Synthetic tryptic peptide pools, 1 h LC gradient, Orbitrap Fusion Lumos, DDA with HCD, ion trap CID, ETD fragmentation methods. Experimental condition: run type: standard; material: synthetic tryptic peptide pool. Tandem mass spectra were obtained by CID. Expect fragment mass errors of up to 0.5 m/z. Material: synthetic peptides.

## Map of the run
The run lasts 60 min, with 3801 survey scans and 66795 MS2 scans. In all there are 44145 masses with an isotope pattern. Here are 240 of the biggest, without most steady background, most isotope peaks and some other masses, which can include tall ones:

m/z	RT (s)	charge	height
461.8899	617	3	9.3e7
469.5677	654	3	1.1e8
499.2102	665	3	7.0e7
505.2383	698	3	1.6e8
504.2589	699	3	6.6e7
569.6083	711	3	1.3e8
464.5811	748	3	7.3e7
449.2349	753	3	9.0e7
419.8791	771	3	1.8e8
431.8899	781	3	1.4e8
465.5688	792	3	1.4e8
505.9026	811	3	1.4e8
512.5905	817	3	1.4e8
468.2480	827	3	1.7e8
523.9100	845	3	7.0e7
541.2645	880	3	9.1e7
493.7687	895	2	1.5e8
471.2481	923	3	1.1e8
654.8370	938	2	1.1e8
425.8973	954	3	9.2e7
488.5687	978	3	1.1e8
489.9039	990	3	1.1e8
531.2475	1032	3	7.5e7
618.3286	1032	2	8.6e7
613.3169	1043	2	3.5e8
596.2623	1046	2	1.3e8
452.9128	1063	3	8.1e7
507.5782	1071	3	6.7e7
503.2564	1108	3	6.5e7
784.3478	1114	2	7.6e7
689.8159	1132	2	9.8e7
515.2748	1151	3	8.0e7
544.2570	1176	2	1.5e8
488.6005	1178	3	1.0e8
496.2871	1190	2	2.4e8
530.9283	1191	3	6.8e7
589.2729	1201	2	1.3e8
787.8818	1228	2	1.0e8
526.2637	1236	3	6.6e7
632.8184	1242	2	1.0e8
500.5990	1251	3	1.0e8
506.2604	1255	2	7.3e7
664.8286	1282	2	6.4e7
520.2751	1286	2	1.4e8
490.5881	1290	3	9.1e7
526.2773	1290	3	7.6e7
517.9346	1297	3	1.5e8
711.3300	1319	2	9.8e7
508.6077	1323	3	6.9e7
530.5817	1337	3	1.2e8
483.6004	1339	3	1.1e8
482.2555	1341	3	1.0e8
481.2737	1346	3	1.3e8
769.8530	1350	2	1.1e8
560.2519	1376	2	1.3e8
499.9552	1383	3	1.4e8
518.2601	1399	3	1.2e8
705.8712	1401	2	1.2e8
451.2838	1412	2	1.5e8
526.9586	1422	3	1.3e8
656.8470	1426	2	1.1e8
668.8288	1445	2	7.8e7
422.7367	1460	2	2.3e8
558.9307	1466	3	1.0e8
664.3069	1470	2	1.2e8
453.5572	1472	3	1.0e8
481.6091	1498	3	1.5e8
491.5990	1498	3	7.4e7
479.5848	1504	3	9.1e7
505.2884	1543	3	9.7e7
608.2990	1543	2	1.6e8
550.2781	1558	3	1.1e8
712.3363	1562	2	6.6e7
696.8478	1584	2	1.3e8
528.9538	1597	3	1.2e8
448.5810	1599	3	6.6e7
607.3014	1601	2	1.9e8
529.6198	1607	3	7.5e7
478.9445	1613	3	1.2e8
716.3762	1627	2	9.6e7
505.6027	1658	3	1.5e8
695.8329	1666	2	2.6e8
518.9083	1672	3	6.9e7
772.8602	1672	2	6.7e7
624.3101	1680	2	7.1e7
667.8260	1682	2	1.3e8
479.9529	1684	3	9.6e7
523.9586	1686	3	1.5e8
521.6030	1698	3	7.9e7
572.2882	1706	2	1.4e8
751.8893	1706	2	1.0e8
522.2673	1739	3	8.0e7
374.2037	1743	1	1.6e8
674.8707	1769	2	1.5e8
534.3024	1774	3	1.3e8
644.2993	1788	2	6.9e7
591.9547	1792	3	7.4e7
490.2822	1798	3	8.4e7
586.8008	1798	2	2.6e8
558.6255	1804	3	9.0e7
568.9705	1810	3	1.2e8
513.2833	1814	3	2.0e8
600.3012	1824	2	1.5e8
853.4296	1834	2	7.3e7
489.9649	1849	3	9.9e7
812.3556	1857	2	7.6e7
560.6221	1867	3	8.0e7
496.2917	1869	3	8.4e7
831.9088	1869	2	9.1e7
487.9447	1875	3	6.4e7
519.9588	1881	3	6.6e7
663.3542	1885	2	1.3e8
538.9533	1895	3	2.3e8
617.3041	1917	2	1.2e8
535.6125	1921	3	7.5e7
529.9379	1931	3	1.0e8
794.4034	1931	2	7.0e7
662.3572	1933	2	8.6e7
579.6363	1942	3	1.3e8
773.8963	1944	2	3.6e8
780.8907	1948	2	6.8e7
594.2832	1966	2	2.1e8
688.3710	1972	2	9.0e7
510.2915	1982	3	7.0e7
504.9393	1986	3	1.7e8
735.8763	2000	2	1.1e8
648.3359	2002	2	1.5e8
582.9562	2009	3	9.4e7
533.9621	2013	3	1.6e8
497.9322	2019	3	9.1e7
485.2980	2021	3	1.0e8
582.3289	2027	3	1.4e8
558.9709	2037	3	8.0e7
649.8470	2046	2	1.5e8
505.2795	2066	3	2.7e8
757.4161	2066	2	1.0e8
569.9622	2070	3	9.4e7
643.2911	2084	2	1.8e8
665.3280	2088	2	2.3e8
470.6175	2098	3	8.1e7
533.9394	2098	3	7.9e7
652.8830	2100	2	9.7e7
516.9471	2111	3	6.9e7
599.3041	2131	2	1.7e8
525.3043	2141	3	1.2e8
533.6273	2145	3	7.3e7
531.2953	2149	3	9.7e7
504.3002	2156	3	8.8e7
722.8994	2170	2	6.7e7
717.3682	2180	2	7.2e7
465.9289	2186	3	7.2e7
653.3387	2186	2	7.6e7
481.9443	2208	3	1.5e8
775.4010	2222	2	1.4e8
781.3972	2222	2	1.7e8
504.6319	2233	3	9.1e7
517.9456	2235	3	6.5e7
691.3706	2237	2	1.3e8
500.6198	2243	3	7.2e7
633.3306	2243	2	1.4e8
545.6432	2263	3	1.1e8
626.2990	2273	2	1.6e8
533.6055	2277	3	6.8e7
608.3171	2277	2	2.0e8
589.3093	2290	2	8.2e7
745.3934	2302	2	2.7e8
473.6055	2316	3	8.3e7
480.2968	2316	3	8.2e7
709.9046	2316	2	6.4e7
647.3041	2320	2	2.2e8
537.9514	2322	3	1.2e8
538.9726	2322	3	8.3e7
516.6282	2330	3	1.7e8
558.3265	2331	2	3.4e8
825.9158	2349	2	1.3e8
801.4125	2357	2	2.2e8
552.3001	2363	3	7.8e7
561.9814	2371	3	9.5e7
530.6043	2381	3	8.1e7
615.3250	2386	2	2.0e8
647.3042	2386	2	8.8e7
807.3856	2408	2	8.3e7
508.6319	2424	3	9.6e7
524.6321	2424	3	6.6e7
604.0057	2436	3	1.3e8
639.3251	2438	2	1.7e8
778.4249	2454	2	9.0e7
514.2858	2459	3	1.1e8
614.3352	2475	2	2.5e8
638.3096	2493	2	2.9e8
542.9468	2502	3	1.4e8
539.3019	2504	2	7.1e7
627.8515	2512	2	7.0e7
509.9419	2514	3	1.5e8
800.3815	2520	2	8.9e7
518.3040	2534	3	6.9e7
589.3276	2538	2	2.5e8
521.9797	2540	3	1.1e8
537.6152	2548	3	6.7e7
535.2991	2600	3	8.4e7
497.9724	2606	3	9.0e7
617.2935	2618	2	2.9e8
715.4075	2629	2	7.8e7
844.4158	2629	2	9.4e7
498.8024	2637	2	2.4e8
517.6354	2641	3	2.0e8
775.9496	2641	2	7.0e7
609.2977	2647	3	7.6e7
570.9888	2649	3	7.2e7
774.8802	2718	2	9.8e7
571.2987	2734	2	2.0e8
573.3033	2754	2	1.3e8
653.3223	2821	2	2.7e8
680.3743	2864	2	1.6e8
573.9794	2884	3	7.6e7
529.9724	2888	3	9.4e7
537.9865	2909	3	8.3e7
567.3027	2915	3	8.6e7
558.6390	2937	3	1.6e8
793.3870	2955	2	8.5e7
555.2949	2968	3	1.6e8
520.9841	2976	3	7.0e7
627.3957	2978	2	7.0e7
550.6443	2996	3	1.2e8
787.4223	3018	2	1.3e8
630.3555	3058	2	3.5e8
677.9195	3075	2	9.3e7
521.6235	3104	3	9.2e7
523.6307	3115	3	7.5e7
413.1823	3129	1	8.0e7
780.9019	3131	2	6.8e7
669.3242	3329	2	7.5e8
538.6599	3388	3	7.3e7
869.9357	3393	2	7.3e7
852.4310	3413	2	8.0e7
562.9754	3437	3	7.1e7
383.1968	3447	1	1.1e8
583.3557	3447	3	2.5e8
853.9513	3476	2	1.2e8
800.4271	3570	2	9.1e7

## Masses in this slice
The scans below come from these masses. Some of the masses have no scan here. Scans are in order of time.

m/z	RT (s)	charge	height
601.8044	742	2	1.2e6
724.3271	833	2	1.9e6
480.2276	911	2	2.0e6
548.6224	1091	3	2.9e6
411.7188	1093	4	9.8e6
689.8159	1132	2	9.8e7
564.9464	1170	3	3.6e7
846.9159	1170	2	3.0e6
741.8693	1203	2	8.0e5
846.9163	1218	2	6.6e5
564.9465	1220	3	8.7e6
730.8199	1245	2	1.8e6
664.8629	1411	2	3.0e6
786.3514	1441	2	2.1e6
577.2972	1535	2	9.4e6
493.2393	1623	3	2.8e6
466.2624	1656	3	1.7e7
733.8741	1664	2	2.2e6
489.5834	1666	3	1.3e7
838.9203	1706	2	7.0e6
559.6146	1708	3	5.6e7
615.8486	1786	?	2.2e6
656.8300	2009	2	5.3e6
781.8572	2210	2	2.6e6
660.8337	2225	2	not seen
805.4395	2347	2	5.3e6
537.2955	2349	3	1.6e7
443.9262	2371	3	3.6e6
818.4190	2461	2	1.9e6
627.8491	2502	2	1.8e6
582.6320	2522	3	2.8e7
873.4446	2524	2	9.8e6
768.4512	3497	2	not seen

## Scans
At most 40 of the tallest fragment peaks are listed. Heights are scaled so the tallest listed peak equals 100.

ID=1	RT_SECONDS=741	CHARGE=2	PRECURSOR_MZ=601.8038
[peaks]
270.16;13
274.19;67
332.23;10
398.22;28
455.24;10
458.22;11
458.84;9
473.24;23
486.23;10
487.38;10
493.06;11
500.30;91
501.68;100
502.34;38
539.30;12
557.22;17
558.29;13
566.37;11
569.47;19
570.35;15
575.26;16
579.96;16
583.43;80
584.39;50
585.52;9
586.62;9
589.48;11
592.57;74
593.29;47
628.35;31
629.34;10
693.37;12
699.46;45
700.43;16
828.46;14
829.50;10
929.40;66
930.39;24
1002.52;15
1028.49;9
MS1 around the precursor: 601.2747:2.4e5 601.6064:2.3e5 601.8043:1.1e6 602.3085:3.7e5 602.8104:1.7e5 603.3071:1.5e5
Peak labels: 270.16 (b3-H2O) | 274.19 (y2) | 458.22 (y8^2) | 486.23 (b5-H2O) | 500.30 (y4) | 501.68 (y9^2) | 557.22 (b6-H2O) | 566.37 (y10^2) | 575.26 (b6) | 592.57 (prec-H2O^2) | 628.35 (y5) | 629.34 (y5+i) | 699.46 (y6) | 700.43 (y6+i) | 828.46 (y7) | 829.50 (y7+i) | 929.40 (b9) | 930.39 (b9+i) | 1002.52 (y9) | 1028.49 (b10)
Top hit: AESSEAKPEVR
ID confidence: near certain

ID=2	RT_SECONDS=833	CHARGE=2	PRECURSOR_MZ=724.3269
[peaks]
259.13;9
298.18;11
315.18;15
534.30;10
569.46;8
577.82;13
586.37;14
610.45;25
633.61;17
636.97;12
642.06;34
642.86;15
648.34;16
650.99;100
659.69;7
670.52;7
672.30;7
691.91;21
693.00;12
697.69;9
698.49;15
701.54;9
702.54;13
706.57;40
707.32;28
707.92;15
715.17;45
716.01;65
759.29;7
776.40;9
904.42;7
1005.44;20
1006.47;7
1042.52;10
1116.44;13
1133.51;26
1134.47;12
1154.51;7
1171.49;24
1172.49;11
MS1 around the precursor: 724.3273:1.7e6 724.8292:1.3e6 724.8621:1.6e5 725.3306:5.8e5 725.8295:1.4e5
Peak labels: 259.13 (y2-H2O) | 298.18 (b2-NH3) | 315.18 (b2) | 534.30 (y4) | 586.37 (b9^2) | 648.34 (y5) | 650.99 (b10^2) | 672.30 (b5) | 715.17 (prec-H2O^2) | 759.29 (y6-NH3) | 776.40 (y6) | 904.42 (y7) | 1005.44 (y8) | 1006.47 (y8+i) | 1042.52 (b8) | 1116.44 (y9-NH3) | 1133.51 (y9) | 1134.47 (y9+i) | 1154.51 (b9-NH3) | 1171.49 (b9) | 1172.49 (b9+i)
Top hit: WQQTQQNKEEE
ID confidence: near certain

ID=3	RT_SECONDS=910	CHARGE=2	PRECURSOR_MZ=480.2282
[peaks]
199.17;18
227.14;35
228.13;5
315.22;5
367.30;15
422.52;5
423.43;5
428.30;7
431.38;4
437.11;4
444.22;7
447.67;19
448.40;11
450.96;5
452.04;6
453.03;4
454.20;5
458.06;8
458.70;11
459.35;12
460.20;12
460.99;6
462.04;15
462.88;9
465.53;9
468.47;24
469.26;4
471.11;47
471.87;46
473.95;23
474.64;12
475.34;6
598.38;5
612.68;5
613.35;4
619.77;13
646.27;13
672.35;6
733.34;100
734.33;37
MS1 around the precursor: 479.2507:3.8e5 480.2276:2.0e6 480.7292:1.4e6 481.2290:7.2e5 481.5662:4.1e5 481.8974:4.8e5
Peak labels: none
Top hit: none found

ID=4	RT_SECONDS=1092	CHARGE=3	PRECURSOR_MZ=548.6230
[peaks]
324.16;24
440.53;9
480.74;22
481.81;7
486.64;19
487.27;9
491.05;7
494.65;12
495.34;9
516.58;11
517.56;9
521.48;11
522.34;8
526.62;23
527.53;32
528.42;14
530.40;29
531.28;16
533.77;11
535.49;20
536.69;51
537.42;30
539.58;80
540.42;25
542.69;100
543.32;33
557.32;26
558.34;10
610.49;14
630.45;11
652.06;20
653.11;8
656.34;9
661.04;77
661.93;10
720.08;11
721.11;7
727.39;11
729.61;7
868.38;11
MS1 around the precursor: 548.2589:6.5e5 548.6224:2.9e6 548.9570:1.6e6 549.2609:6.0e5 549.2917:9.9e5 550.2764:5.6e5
Peak labels: 324.16 (b2) | 494.65 (b8^2) | 535.49 (b9-H2O^2) | 542.69 (prec-H2O^3) | 557.32 (y5) | 558.34 (y5+i) | 610.49 (y11^2) | 656.34 (y6) | 661.04 (y12^2) | 729.61 (y13^2)
Top hit: WHTGNRHVVPGVER
ID confidence: very likely

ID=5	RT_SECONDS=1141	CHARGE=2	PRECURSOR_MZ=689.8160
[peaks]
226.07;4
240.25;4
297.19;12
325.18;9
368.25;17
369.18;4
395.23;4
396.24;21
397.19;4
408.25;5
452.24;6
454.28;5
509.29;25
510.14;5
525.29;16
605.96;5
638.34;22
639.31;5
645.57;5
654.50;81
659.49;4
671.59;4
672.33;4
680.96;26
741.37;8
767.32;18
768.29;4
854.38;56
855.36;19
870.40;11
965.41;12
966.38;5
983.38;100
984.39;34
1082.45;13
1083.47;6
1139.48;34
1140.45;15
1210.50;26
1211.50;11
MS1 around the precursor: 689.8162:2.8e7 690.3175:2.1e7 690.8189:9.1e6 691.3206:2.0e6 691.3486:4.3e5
Peak labels: 240.25 (b3) | 297.19 (b4) | 368.25 (a5) | 395.23 (y3) | 396.24 (b5) | 397.19 (b5+i) | 452.24 (y4) | 509.29 (y5) | 510.14 (y5+i) | 525.29 (b6) | 605.96 (y12^2) | 638.34 (y6) | 639.31 (y6+i) | 654.50 (y13^2) | 680.96 (prec-H2O^2) | 741.37 (b8) | 767.32 (y7) | 768.29 (y7+i) | 854.38 (y8) | 855.36 (y8+i) | 870.40 (b9) | 965.41 (y9-H2O) | 983.38 (y9) | 1082.45 (y10) | 1083.47 (y10+i) | 1139.48 (y11) | 1140.45 (y11+i) | 1210.50 (y12) | 1211.50 (y12+i)
Top hit: APAGVESEEGGGYR
ID confidence: near certain

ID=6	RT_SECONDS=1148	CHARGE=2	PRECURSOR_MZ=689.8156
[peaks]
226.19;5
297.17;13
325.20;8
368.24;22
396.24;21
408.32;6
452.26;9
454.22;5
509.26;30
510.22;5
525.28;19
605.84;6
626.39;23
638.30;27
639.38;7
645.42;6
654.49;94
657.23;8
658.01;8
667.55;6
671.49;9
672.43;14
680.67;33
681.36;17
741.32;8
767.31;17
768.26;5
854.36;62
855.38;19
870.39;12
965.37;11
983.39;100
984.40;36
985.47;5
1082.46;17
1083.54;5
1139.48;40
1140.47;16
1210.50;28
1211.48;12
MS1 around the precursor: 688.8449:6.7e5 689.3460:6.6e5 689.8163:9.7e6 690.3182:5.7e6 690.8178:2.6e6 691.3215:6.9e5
Same precursor as scan 5 and at about the same time. Shared peaks include that scan's y7, y8, y9, y10, y11, y12, y12^2 and y13^2.
Peak labels: 297.17 (b4) | 368.24 (a5) | 396.24 (b5) | 452.26 (y4) | 509.26 (y5) | 510.22 (y5+i) | 525.28 (b6) | 605.84 (y12^2) | 638.30 (y6) | 639.38 (y6+i) | 645.42 (y13-H2O^2) | 654.49 (y13^2) | 680.67 (prec-H2O^2) | 741.32 (b8) | 767.31 (y7) | 768.26 (y7+i) | 854.36 (y8) | 855.38 (y8+i) | 870.39 (b9) | 965.37 (y9-H2O) | 983.39 (y9) | 1082.46 (y10) | 1083.54 (y10+i) | 1139.48 (y11) | 1140.47 (y11+i) | 1210.50 (y12) | 1211.48 (y12+i)
Top hit: APAGVESEEGGGYR
ID confidence: near certain

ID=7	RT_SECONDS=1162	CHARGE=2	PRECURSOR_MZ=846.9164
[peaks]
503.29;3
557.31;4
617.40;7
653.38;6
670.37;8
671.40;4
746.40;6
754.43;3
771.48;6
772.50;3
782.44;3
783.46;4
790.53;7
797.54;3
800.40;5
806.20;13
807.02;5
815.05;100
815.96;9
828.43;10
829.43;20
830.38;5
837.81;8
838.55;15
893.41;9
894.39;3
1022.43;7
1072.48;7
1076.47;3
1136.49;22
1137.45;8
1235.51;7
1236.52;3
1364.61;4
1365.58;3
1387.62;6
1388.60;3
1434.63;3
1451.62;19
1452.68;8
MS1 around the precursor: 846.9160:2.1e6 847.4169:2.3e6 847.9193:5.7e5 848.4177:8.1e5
Peak labels: 503.29 (y4) | 557.31 (b5) | 617.40 (y5) | 653.38 (b6-H2O) | 671.40 (b6) | 746.40 (y6) | 782.44 (b7-H2O) | 783.46 (b7-NH3) | 790.53 (y13^2) | 800.40 (b7) | 837.81 (prec-H2O^2) | 893.41 (y7) | 894.39 (y7+i) | 1022.43 (y8) | 1076.47 (b9) | 1136.49 (y9) | 1137.45 (y9+i) | 1235.51 (y10) | 1236.52 (y10+i) | 1364.61 (y11) | 1365.58 (y11+i) | 1434.63 (y12-NH3) | 1451.62 (y12) | 1452.68 (y12+i)
Top hit: LKSEVNEM[Oxidation]ENNLTR
ID confidence: near certain

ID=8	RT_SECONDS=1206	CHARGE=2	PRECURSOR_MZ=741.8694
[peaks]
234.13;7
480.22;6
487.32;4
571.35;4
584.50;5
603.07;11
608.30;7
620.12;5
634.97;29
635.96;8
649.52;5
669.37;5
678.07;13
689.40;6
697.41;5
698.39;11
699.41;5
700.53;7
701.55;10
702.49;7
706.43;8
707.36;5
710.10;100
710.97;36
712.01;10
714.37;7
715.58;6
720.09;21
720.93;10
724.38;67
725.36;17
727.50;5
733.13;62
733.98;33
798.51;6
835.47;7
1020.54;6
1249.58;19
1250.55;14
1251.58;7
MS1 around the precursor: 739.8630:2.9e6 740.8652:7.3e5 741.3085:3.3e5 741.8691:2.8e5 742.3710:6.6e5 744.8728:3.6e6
Peak labels: 234.13 (y2) | 480.22 (y4) | 584.50 (y11^2) | 608.30 (y5) | 634.97 (y12^2) | 733.13 (prec-H2O^2) | 835.47 (y8) | 1020.54 (y10) | 1249.58 (b12)
Top hit: TITM[Oxidation]GQGGIKMDSK
ID confidence: near certain

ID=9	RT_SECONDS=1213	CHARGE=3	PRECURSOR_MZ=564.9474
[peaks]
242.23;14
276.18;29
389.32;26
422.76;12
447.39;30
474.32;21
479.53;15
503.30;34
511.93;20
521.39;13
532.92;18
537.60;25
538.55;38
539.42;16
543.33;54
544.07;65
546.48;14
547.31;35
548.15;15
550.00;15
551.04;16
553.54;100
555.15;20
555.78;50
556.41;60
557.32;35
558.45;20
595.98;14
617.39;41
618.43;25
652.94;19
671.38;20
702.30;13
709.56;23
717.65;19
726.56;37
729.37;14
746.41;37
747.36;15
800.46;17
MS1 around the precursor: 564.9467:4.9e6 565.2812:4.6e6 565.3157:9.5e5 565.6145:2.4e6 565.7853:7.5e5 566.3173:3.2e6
Same neutral mass as scan 7, in a different charge state. Recurring here: scan 7's b6, b7, y4, y5 and y6.
Peak labels: 242.23 (b2) | 276.18 (y2) | 389.32 (y3) | 447.39 (y7^2) | 474.32 (b8^2) | 503.30 (y4) | 511.93 (y8^2) | 538.55 (b9^2) | 595.98 (b10^2) | 617.39 (y5) | 652.94 (b11^2) | 671.38 (b6) | 709.56 (b12^2) | 726.56 (y12^2) | 729.37 (y6-NH3) | 746.41 (y6) | 747.36 (y6+i) | 800.46 (b7)
Top hit: LKSEVNEM[Oxidation]ENNLTR
ID confidence: near certain

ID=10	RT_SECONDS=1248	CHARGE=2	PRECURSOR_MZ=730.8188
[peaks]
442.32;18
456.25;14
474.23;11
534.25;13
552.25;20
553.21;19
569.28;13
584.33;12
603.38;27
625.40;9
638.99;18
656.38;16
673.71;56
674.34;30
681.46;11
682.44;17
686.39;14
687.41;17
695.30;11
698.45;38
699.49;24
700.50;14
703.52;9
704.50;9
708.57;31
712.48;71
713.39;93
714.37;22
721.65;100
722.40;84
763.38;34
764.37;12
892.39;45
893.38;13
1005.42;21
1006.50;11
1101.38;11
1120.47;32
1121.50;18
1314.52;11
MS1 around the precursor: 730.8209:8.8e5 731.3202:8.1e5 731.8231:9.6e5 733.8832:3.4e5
Peak labels: 456.25 (b4) | 552.25 (b5-NH3) | 569.28 (b5) | 603.38 (y5) | 625.40 (y10^2) | 673.71 (y11^2) | 698.45 (b6) | 721.65 (prec-H2O^2) | 763.38 (y6) | 764.37 (y6+i) | 892.39 (y7) | 893.38 (y7+i) | 1005.42 (y8) | 1006.50 (y8+i) | 1101.38 (b9) | 1120.47 (y9) | 1121.50 (y9+i) | 1314.52 (b11)
Top hit: NPEDLEC[Carbamidomethyl]NENVK
ID confidence: near certain

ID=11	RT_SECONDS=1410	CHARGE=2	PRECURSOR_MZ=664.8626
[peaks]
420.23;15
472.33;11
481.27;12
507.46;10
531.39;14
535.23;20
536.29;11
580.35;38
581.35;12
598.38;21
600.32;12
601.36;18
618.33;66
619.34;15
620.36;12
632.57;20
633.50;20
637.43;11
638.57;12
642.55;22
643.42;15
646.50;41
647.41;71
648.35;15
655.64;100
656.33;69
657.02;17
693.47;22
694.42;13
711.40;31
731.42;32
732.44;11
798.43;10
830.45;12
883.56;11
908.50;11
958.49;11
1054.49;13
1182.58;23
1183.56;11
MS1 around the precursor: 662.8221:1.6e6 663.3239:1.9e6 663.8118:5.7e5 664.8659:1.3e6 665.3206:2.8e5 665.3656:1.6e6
Peak labels: 481.27 (b4-H2O) | 531.39 (y4) | 580.35 (b5-H2O) | 598.38 (b5) | 600.32 (y5-H2O or y10^2) | 618.33 (y5) | 619.34 (y5+i) | 655.64 (prec-H2O^2) | 693.47 (b6-H2O) | 711.40 (b6) | 731.42 (y6) | 732.44 (y6+i) | 798.43 (b7) | 830.45 (y7) | 908.50 (b8-H2O) | 958.49 (y8) | 1054.49 (b9) | 1182.58 (b10) | 1183.56 (b10+i)
Top hit: ELQQVISQQKQ
ID confidence: near certain

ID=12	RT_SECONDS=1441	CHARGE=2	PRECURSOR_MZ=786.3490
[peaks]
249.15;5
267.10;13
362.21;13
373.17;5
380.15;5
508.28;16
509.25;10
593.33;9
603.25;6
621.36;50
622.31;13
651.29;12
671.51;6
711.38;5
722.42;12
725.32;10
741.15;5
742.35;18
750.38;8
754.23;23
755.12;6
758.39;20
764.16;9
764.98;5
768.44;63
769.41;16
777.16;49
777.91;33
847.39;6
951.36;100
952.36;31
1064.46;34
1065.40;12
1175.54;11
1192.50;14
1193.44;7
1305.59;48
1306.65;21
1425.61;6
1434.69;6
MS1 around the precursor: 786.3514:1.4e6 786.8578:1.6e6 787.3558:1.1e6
Peak labels: 249.15 (b2-H2O) | 267.10 (b2) | 362.21 (b3-H2O) | 380.15 (b3) | 508.28 (b4) | 509.25 (y4) | 593.33 (a5) | 603.25 (b5-H2O) | 621.36 (b5) | 622.31 (b5+i) | 725.32 (y6) | 777.16 (prec-H2O^2) | 847.39 (b7) | 951.36 (y8) | 952.36 (y8+i) | 1064.46 (y9) | 1065.40 (y9+i) | 1175.54 (y10-NH3) | 1192.50 (y10) | 1193.44 (y10+i) | 1305.59 (y11) | 1306.65 (y11+i)
Top hit: EHLQLPESEC[Carbamidomethyl]SDK
ID confidence: very likely

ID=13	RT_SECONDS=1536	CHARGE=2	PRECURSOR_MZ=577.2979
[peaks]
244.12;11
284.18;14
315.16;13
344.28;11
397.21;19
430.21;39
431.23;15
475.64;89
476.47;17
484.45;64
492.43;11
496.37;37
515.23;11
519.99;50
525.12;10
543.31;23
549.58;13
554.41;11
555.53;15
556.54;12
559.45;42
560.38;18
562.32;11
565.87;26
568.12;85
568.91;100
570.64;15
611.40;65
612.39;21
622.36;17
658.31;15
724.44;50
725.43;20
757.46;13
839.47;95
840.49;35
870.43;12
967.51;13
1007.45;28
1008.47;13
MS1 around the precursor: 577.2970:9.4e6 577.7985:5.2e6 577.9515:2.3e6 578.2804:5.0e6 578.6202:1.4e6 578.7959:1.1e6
Peak labels: 284.18 (y2) | 315.16 (b3) | 397.21 (y3) | 430.21 (b4) | 431.23 (b4+i) | 484.45 (y8^2) | 496.37 (y4) | 519.99 (y9^2) | 543.31 (b5) | 568.12 (prec-H2O^2) | 611.40 (y5) | 612.39 (y5+i) | 658.31 (b6) | 724.44 (y6) | 725.43 (y6+i) | 757.46 (b7) | 839.47 (y7) | 840.49 (y7+i) | 870.43 (b8) | 967.51 (y8) | 1007.45 (b9) | 1008.47 (b9+i)
Top hit: DAQDIDVLHK
ID confidence: near certain

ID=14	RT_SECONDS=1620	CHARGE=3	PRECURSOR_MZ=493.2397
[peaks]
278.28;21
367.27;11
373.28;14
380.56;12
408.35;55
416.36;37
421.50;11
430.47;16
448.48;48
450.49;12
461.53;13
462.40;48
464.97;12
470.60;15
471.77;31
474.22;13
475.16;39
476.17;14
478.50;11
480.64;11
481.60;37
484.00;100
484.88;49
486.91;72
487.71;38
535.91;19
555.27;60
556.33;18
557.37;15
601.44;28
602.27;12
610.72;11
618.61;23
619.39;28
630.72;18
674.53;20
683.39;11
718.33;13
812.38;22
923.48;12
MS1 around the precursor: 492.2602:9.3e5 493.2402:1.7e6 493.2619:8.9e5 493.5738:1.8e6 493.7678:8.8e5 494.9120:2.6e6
Peak labels: 278.28 (y5^2) | 380.56 (b6^2) | 408.35 (y7^2 or y4) | 462.40 (b7^2) | 535.91 (b8^2) | 555.27 (y5) | 556.33 (y5+i) | 601.44 (y10^2) | 718.33 (y6) | 923.48 (b7)
Top hit: YLKEEPYFGM[Oxidation]GK
ID confidence: toss-up

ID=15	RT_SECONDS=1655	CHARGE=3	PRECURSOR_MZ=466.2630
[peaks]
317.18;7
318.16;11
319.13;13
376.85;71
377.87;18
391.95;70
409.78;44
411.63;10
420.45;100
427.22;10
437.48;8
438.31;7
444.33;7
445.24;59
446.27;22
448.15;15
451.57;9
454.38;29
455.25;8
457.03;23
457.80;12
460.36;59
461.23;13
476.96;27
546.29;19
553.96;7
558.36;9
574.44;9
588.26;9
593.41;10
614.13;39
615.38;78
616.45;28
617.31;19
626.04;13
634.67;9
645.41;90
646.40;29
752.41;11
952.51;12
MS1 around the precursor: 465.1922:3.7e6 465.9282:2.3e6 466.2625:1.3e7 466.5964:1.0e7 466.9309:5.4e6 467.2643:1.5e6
Peak labels: 376.85 (y8^2) | 391.95 (b6^2) | 420.45 (b7^2) | 427.22 (y5-H2O) | 445.24 (y5) | 446.27 (y5+i) | 460.36 (prec-H2O^3) | 476.96 (b8^2) | 546.29 (b4) | 553.96 (b10^2) | 558.36 (y6) | 615.38 (y7) | 616.45 (y7+i) | 626.04 (b12^2) | 645.41 (b5) | 646.40 (b5+i) | 752.41 (y8) | 952.51 (b8)
Top hit: RELFVHGLPGSGK
ID confidence: near certain

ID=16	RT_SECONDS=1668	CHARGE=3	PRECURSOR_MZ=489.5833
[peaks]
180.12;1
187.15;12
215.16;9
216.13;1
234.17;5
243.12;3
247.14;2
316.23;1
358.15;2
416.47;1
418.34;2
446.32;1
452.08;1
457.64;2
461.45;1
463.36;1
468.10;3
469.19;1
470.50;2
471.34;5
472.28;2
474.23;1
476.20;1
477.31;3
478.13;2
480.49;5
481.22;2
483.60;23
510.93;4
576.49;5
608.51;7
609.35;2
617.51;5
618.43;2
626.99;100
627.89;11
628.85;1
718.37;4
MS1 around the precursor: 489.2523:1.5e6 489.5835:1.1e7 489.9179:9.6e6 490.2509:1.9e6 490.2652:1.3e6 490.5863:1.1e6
Relative to scan 8, the neutral mass is about 16.00 Da lighter. The peaks in common include that scan's y2 and y4. Moved by the same mass, divided by the ion's charge: that scan's y11^2 to 576.49, y12^2 to 626.99.
Peak labels: 187.15 (a2) | 215.16 (b2) | 234.17 (y2) | 480.49 (y4) | 483.60 (prec-H2O^3) | 510.93 (y10^2) | 576.49 (y11^2) | 617.51 (b12^2) | 626.99 (y12^2)
Top hit: TITMGQGGIKMDSK
ID confidence: near certain

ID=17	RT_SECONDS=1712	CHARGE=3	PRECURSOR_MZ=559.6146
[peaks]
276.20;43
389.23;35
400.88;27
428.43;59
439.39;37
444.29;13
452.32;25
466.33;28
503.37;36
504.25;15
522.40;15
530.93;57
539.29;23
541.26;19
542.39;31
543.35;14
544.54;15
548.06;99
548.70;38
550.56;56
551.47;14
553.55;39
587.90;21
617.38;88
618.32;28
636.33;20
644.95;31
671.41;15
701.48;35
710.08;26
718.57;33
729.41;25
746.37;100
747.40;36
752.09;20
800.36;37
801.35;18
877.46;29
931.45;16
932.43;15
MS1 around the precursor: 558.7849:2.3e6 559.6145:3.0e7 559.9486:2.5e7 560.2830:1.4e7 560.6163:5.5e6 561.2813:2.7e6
Relative to scan 7, this peptide measures about 16.00 Da lighter. Recurring here: that scan's b6, b7, y4, y5 and y6. Shifted by that mass: that scan's y7 to 877.46.
Peak labels: 276.20 (y2) | 389.23 (y3) | 400.88 (b7^2) | 439.39 (y7^2) | 466.33 (b8^2) | 503.37 (y4) | 504.25 (y4+i) | 530.93 (b9^2) | 539.29 (b5-H2O) | 553.55 (prec-H2O^3) | 587.90 (b10^2) | 617.38 (y5) | 618.32 (y5+i) | 644.95 (b11^2) | 671.41 (b6) | 701.48 (b12^2) | 718.57 (y12^2) | 729.41 (y6-NH3) | 746.37 (y6) | 747.40 (y6+i) | 752.09 (b13^2) | 800.36 (b7) | 801.35 (b7+i) | 877.46 (y7) | 931.45 (b8)
Top hit: LKSEVNEMENNLTR
ID confidence: near certain

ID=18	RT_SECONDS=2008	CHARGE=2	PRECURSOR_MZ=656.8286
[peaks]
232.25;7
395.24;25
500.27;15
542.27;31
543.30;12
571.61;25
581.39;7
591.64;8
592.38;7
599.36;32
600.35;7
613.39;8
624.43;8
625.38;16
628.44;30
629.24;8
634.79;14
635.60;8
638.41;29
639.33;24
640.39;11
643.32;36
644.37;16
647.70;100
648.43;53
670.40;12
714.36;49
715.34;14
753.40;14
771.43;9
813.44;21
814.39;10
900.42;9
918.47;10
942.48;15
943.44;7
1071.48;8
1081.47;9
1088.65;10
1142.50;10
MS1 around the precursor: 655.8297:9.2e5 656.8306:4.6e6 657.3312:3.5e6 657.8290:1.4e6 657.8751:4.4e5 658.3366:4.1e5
Peak labels: 232.25 (y2) | 395.24 (y3) | 500.27 (b5) | 542.27 (y4) | 543.30 (y4+i) | 581.39 (b6-H2O) | 599.36 (b6) | 600.35 (b6+i) | 625.38 (y5-H2O) | 643.32 (y5) | 644.37 (y5+i) | 647.70 (prec-H2O^2) | 670.40 (b7) | 714.36 (y6) | 715.34 (y6+i) | 753.40 (b8-H2O) | 771.43 (b8) | 813.44 (y7) | 814.39 (y7+i) | 900.42 (b9-H2O) | 918.47 (b9) | 942.48 (y8) | 943.44 (y8+i) | 1071.48 (y9) | 1081.47 (b10) | 1142.50 (y10)
Top hit: VAAEEVATFYGR
ID confidence: near certain

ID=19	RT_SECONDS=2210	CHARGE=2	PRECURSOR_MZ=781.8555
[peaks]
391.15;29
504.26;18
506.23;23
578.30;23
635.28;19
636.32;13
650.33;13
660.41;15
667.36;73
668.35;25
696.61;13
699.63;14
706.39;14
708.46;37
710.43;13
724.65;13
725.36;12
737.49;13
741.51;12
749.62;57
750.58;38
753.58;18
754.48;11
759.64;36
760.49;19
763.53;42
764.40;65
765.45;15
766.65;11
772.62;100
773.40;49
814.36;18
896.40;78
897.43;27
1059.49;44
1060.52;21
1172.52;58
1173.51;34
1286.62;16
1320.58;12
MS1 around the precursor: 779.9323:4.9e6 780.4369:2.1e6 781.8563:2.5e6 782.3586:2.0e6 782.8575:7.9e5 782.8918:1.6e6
Peak labels: 391.15 (y3) | 504.26 (y4) | 650.33 (y5-NH3) | 667.36 (y5) | 668.35 (y5+i) | 708.46 (b12^2) | 753.58 (y12^2) | 772.62 (prec-H2O^2) | 814.36 (y6) | 896.40 (b8) | 897.43 (b8+i) | 1059.49 (b9) | 1060.52 (b9+i) | 1172.52 (b10) | 1173.51 (b10+i) | 1286.62 (b11)
Top hit: GEKSSM[Oxidation]LFYINEE
ID confidence: near certain

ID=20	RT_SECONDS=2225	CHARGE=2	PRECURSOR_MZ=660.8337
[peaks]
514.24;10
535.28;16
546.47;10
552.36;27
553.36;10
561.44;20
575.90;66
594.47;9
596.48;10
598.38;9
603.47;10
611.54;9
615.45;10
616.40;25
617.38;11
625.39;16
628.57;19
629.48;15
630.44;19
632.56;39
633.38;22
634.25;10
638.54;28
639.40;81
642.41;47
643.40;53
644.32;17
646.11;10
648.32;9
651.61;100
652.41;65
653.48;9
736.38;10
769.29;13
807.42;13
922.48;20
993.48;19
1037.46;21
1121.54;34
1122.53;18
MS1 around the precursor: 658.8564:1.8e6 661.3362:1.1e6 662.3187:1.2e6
Peak labels: 514.24 (b5) | 535.28 (y4-NH3) | 552.36 (y4) | 553.36 (y4+i) | 561.44 (y10^2) | 625.39 (y11^2) | 648.32 (y5-NH3) | 651.61 (prec-H2O^2) | 736.38 (y6) | 769.29 (b8) | 807.42 (y7) | 922.48 (y8) | 993.48 (y9) | 1121.54 (y10) | 1122.53 (y10+i)
Top hit: AQQADAALEEFK
ID confidence: very likely

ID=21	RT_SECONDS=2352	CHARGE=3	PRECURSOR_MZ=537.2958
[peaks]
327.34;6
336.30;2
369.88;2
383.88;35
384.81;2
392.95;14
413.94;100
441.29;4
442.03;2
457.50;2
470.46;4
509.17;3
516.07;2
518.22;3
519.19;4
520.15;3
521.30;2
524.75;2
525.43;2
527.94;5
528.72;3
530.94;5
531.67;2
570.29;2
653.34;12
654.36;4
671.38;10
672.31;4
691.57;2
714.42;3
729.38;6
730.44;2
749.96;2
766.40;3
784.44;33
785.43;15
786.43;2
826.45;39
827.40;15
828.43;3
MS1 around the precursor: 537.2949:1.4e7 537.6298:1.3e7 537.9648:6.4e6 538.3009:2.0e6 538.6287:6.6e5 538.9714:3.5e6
Peak labels: 336.30 (b6^2) | 383.88 (b7-H2O^2) | 392.95 (b7^2) | 413.94 (y7^2) | 441.29 (b8^2) | 470.46 (y8^2) | 518.22 (y4) | 570.29 (b5) | 653.34 (b6-H2O) | 654.36 (b6-H2O+i) | 671.38 (b6) | 672.31 (b6+i) | 729.38 (y6) | 730.44 (y6+i) | 766.40 (b7-H2O) | 784.44 (b7) | 785.43 (b7+i) | 826.45 (y7) | 827.40 (y7+i)
Top hit: HYGVITLPPNLTER
ID confidence: near certain

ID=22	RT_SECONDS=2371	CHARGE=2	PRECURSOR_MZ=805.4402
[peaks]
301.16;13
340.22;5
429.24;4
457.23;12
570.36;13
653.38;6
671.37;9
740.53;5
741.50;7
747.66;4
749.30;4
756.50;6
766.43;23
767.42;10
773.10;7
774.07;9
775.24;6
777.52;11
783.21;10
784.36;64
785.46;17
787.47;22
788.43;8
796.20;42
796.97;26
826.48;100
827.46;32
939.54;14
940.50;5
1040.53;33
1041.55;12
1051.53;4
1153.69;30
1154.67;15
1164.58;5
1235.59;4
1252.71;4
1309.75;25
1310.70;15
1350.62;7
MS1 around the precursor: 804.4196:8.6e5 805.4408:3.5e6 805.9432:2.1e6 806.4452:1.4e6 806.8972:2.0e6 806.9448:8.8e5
Same neutral mass as scan 21, at another charge and at about the same time. Shared peaks include that scan's b5, b6, b7 and y7.
Peak labels: 301.16 (b2) | 340.22 (b3-H2O) | 429.24 (a4) | 457.23 (b4) | 570.36 (b5) | 653.38 (b6-H2O) | 671.37 (b6) | 756.50 (a7) | 766.43 (b7-H2O) | 767.42 (b7-H2O+i) | 784.36 (b7) | 785.46 (b7+i) | 796.20 (prec-H2O^2) | 826.48 (y7) | 827.46 (y7+i) | 939.54 (y8) | 940.50 (y8+i) | 1040.53 (y9) | 1041.55 (y9+i) | 1153.69 (y10) | 1154.67 (y10+i) | 1235.59 (y11-NH3) | 1252.71 (y11) | 1309.75 (y12) | 1310.70 (y12+i)
Top hit: HYGVITLPPNLTER
ID confidence: near certain

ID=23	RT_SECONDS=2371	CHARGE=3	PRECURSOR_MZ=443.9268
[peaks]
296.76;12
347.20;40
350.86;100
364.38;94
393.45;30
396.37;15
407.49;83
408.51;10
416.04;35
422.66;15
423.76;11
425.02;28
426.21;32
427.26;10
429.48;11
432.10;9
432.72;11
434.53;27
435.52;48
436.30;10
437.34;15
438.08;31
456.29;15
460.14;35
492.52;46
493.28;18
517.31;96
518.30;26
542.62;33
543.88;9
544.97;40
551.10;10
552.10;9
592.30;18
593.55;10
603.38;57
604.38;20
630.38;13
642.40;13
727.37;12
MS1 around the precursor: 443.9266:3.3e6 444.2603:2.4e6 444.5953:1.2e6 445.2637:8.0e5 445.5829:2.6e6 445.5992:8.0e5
Peak labels: 347.20 (y3) | 350.86 (b6^2) | 364.38 (y7^2) | 407.49 (b7^2) | 456.29 (b4) | 460.14 (y4) | 492.52 (b9^2) | 517.31 (y5) | 518.30 (y5+i) | 603.38 (b5) | 604.38 (b5+i) | 630.38 (y6) | 727.37 (y7)
Top hit: RVTVFPIGIGDR
ID confidence: near certain

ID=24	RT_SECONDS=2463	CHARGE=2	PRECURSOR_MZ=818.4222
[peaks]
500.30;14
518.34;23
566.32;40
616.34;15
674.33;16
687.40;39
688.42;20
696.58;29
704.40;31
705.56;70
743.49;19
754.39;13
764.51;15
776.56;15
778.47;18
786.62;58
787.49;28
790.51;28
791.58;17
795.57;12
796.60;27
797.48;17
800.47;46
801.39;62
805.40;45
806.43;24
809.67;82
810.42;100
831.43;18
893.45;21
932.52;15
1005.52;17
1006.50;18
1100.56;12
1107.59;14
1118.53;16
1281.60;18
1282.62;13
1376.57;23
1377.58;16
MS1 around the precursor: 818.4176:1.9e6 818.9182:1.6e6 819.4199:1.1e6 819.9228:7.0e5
Peak labels: 500.30 (y4-H2O) | 518.34 (y4) | 704.40 (y5) | 705.56 (y11^2) | 805.40 (y6) | 806.43 (y6+i) | 809.67 (prec-H2O^2) | 831.43 (b7) | 932.52 (b8) | 1005.52 (y8) | 1100.56 (b9-H2O) | 1118.53 (b9) | 1281.60 (y10) | 1282.62 (y10+i) | 1376.57 (b11) | 1377.58 (b11+i)
Top hit: LIQEM[Oxidation]TVTWEEKL
ID confidence: near certain

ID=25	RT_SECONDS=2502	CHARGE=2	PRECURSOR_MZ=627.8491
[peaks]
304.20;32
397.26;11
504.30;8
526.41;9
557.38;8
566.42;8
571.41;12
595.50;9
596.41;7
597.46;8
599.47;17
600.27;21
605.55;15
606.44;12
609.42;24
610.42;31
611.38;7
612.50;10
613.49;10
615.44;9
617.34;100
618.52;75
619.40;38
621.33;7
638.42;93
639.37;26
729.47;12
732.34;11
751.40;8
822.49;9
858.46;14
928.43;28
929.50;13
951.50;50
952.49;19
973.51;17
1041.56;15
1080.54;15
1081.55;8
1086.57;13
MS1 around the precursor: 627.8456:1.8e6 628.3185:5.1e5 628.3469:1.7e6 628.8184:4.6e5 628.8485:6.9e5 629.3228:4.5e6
Peak labels: 304.20 (y2) | 504.30 (y4) | 599.47 (y10^2) | 600.27 (y5-NH3) | 617.34 (y5) | 621.33 (b6-NH3) | 638.42 (b6) | 639.37 (b6+i) | 732.34 (y6) | 751.40 (b7) | 822.49 (b8) | 928.43 (y8) | 929.50 (y8+i) | 951.50 (b9) | 952.49 (b9+i) | 1041.56 (y9) | 1080.54 (b10) | 1081.55 (b10+i)
Top hit: GRLPVDLAEER
ID confidence: very likely

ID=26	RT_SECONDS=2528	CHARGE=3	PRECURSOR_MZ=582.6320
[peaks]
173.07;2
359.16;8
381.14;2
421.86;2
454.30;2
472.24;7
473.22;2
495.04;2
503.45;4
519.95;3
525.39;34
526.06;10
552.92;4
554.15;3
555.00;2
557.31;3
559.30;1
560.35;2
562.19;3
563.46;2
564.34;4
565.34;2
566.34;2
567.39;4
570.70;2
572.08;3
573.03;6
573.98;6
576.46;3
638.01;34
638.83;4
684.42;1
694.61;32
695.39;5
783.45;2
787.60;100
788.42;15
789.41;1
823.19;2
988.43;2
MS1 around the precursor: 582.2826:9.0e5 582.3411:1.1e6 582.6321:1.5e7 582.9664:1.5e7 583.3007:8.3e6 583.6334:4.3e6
Peak labels: 173.07 (b2) | 359.16 (b3) | 454.30 (b4-H2O) | 472.24 (b4) | 473.22 (b4+i) | 503.45 (y7^2) | 525.39 (y12^3) | 526.06 (y4) | 552.92 (y8^2) | 557.31 (a5) | 567.39 (b5-H2O) | 638.01 (y10^2) | 694.61 (y11^2) | 787.60 (y12^2)
Top hit: TAWILGVYC[Carbamidomethyl]RTYSR
ID confidence: near certain

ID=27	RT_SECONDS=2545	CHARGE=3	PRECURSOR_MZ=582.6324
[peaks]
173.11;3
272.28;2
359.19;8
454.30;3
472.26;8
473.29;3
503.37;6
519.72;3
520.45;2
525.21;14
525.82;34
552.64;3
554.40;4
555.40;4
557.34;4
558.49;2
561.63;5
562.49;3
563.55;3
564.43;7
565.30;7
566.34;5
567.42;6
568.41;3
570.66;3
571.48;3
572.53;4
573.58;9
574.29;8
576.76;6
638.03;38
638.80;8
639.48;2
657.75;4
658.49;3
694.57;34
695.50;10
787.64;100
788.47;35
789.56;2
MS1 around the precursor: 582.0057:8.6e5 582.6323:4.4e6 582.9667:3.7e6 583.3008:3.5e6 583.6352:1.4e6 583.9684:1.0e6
The same precursor as scan 26 and at about the same time. The peaks in common include scan 26's b2, b3, b4, y7^2, y10^2, y11^2, y12^2 and y12^3.
Peak labels: 173.11 (b2) | 359.19 (b3) | 454.30 (b4-H2O) | 472.26 (b4) | 473.29 (b4+i) | 503.37 (y7^2) | 525.21 (y12^3) | 567.42 (b5-H2O) | 638.03 (y10^2) | 694.57 (y11^2) | 787.64 (y12^2)
Top hit: TAWILGVYC[Carbamidomethyl]RTYSR
ID confidence: very likely

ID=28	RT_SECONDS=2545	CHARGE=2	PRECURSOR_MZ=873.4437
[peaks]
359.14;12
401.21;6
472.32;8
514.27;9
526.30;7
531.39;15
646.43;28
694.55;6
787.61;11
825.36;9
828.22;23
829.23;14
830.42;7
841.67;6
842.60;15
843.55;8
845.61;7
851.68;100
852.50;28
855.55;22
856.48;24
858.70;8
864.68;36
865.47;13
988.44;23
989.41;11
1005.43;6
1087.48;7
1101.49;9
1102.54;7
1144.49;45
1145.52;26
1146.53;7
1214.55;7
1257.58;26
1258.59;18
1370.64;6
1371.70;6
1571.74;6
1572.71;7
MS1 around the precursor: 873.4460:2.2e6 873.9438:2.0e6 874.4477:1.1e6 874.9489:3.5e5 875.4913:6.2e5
The same neutral mass as scan 26, at another charge and at about the same time. Shared peaks include scan 26's b3, b4, y4, y11^2 and y12^2.
Peak labels: 359.14 (b3) | 472.32 (b4) | 526.30 (y4) | 694.55 (y11^2) | 787.61 (y12^2) | 825.36 (y6-NH3) | 842.60 (y6) | 843.55 (y6+i) | 864.68 (prec-H2O^2) | 988.44 (y7-NH3) | 989.41 (y7-NH3+i) | 1005.43 (y7) | 1087.48 (y8-NH3) | 1144.49 (y9-NH3) | 1145.52 (y9-NH3+i) | 1257.58 (y10-NH3) | 1258.59 (y10-NH3+i) | 1370.64 (y11-NH3) | 1371.70 (y11-NH3+i) | 1571.74 (b13) | 1572.71 (b13+i)
Top hit: TAWILGVYC[Carbamidomethyl]RTYSR
ID confidence: near certain

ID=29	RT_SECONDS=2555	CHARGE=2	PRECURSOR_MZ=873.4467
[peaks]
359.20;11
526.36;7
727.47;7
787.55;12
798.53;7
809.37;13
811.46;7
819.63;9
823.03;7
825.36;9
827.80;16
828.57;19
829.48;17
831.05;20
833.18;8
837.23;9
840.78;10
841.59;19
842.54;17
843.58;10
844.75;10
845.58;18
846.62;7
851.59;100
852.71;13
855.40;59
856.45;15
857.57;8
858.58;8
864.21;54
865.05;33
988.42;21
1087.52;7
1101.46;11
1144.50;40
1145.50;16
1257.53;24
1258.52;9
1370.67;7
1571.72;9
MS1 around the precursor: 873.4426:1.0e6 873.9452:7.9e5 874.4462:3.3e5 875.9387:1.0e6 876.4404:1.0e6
The same neutral mass as scan 26, in a different charge state and at about the same time. Shared peaks include scan 26's b3, y4 and y12^2.
Peak labels: 359.20 (b3) | 526.36 (y4) | 787.55 (y12^2) | 823.03 (y13^2) | 825.36 (y6-NH3) | 864.21 (prec-H2O^2) | 988.42 (y7-NH3) | 1087.52 (y8-NH3) | 1144.50 (y9-NH3) | 1145.50 (y9-NH3+i) | 1257.53 (y10-NH3) | 1258.52 (y10-NH3+i) | 1370.67 (y11-NH3) | 1571.72 (b13)
Top hit: TAWILGVYC[Carbamidomethyl]RTYSR
ID confidence: very likely

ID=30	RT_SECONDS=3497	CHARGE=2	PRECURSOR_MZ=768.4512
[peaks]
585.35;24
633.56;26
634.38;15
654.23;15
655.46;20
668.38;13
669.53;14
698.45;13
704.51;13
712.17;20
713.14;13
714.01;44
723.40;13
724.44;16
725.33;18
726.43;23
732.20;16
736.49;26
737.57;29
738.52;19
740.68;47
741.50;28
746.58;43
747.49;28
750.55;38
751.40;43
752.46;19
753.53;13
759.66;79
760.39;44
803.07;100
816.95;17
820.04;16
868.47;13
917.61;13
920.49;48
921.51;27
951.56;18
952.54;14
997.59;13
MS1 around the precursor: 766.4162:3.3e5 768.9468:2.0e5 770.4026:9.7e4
Peak labels: none
Top hit: unassigned

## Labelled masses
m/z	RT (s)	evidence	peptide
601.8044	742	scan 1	AESSEAKPEVR
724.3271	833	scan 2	WQQTQQNKEEE
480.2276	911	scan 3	not assigned
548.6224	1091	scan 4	WHTGNRHVVPGVER
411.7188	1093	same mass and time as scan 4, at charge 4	WHTGNRHVVPGVER
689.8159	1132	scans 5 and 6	APAGVESEEGGGYR
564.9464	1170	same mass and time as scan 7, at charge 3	LKSEVNEM[Oxidation]ENNLTR
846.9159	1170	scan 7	LKSEVNEM[Oxidation]ENNLTR
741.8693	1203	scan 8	TITM[Oxidation]GQGGIKMDSK
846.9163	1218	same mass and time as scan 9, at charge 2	LKSEVNEM[Oxidation]ENNLTR
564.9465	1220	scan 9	LKSEVNEM[Oxidation]ENNLTR
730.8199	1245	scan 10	NPEDLEC[Carbamidomethyl]NENVK
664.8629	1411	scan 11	ELQQVISQQKQ
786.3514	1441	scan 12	EHLQLPESEC[Carbamidomethyl]SDK
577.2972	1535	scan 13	DAQDIDVLHK
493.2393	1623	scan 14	YLKEEPYFGM[Oxidation]GK (uncertain)
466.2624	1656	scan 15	RELFVHGLPGSGK
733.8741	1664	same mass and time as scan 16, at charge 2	TITMGQGGIKMDSK
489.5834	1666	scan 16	TITMGQGGIKMDSK
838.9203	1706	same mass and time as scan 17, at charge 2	LKSEVNEMENNLTR
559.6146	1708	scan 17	LKSEVNEMENNLTR
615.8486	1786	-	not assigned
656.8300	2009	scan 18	VAAEEVATFYGR
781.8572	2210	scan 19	GEKSSM[Oxidation]LFYINEE
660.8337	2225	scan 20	AQQADAALEEFK
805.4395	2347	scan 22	HYGVITLPPNLTER
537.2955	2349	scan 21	HYGVITLPPNLTER
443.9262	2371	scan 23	RVTVFPIGIGDR
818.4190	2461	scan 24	LIQEM[Oxidation]TVTWEEKL
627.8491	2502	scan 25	GRLPVDLAEER
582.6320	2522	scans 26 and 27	TAWILGVYC[Carbamidomethyl]RTYSR
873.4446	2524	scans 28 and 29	TAWILGVYC[Carbamidomethyl]RTYSR
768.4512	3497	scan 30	not assigned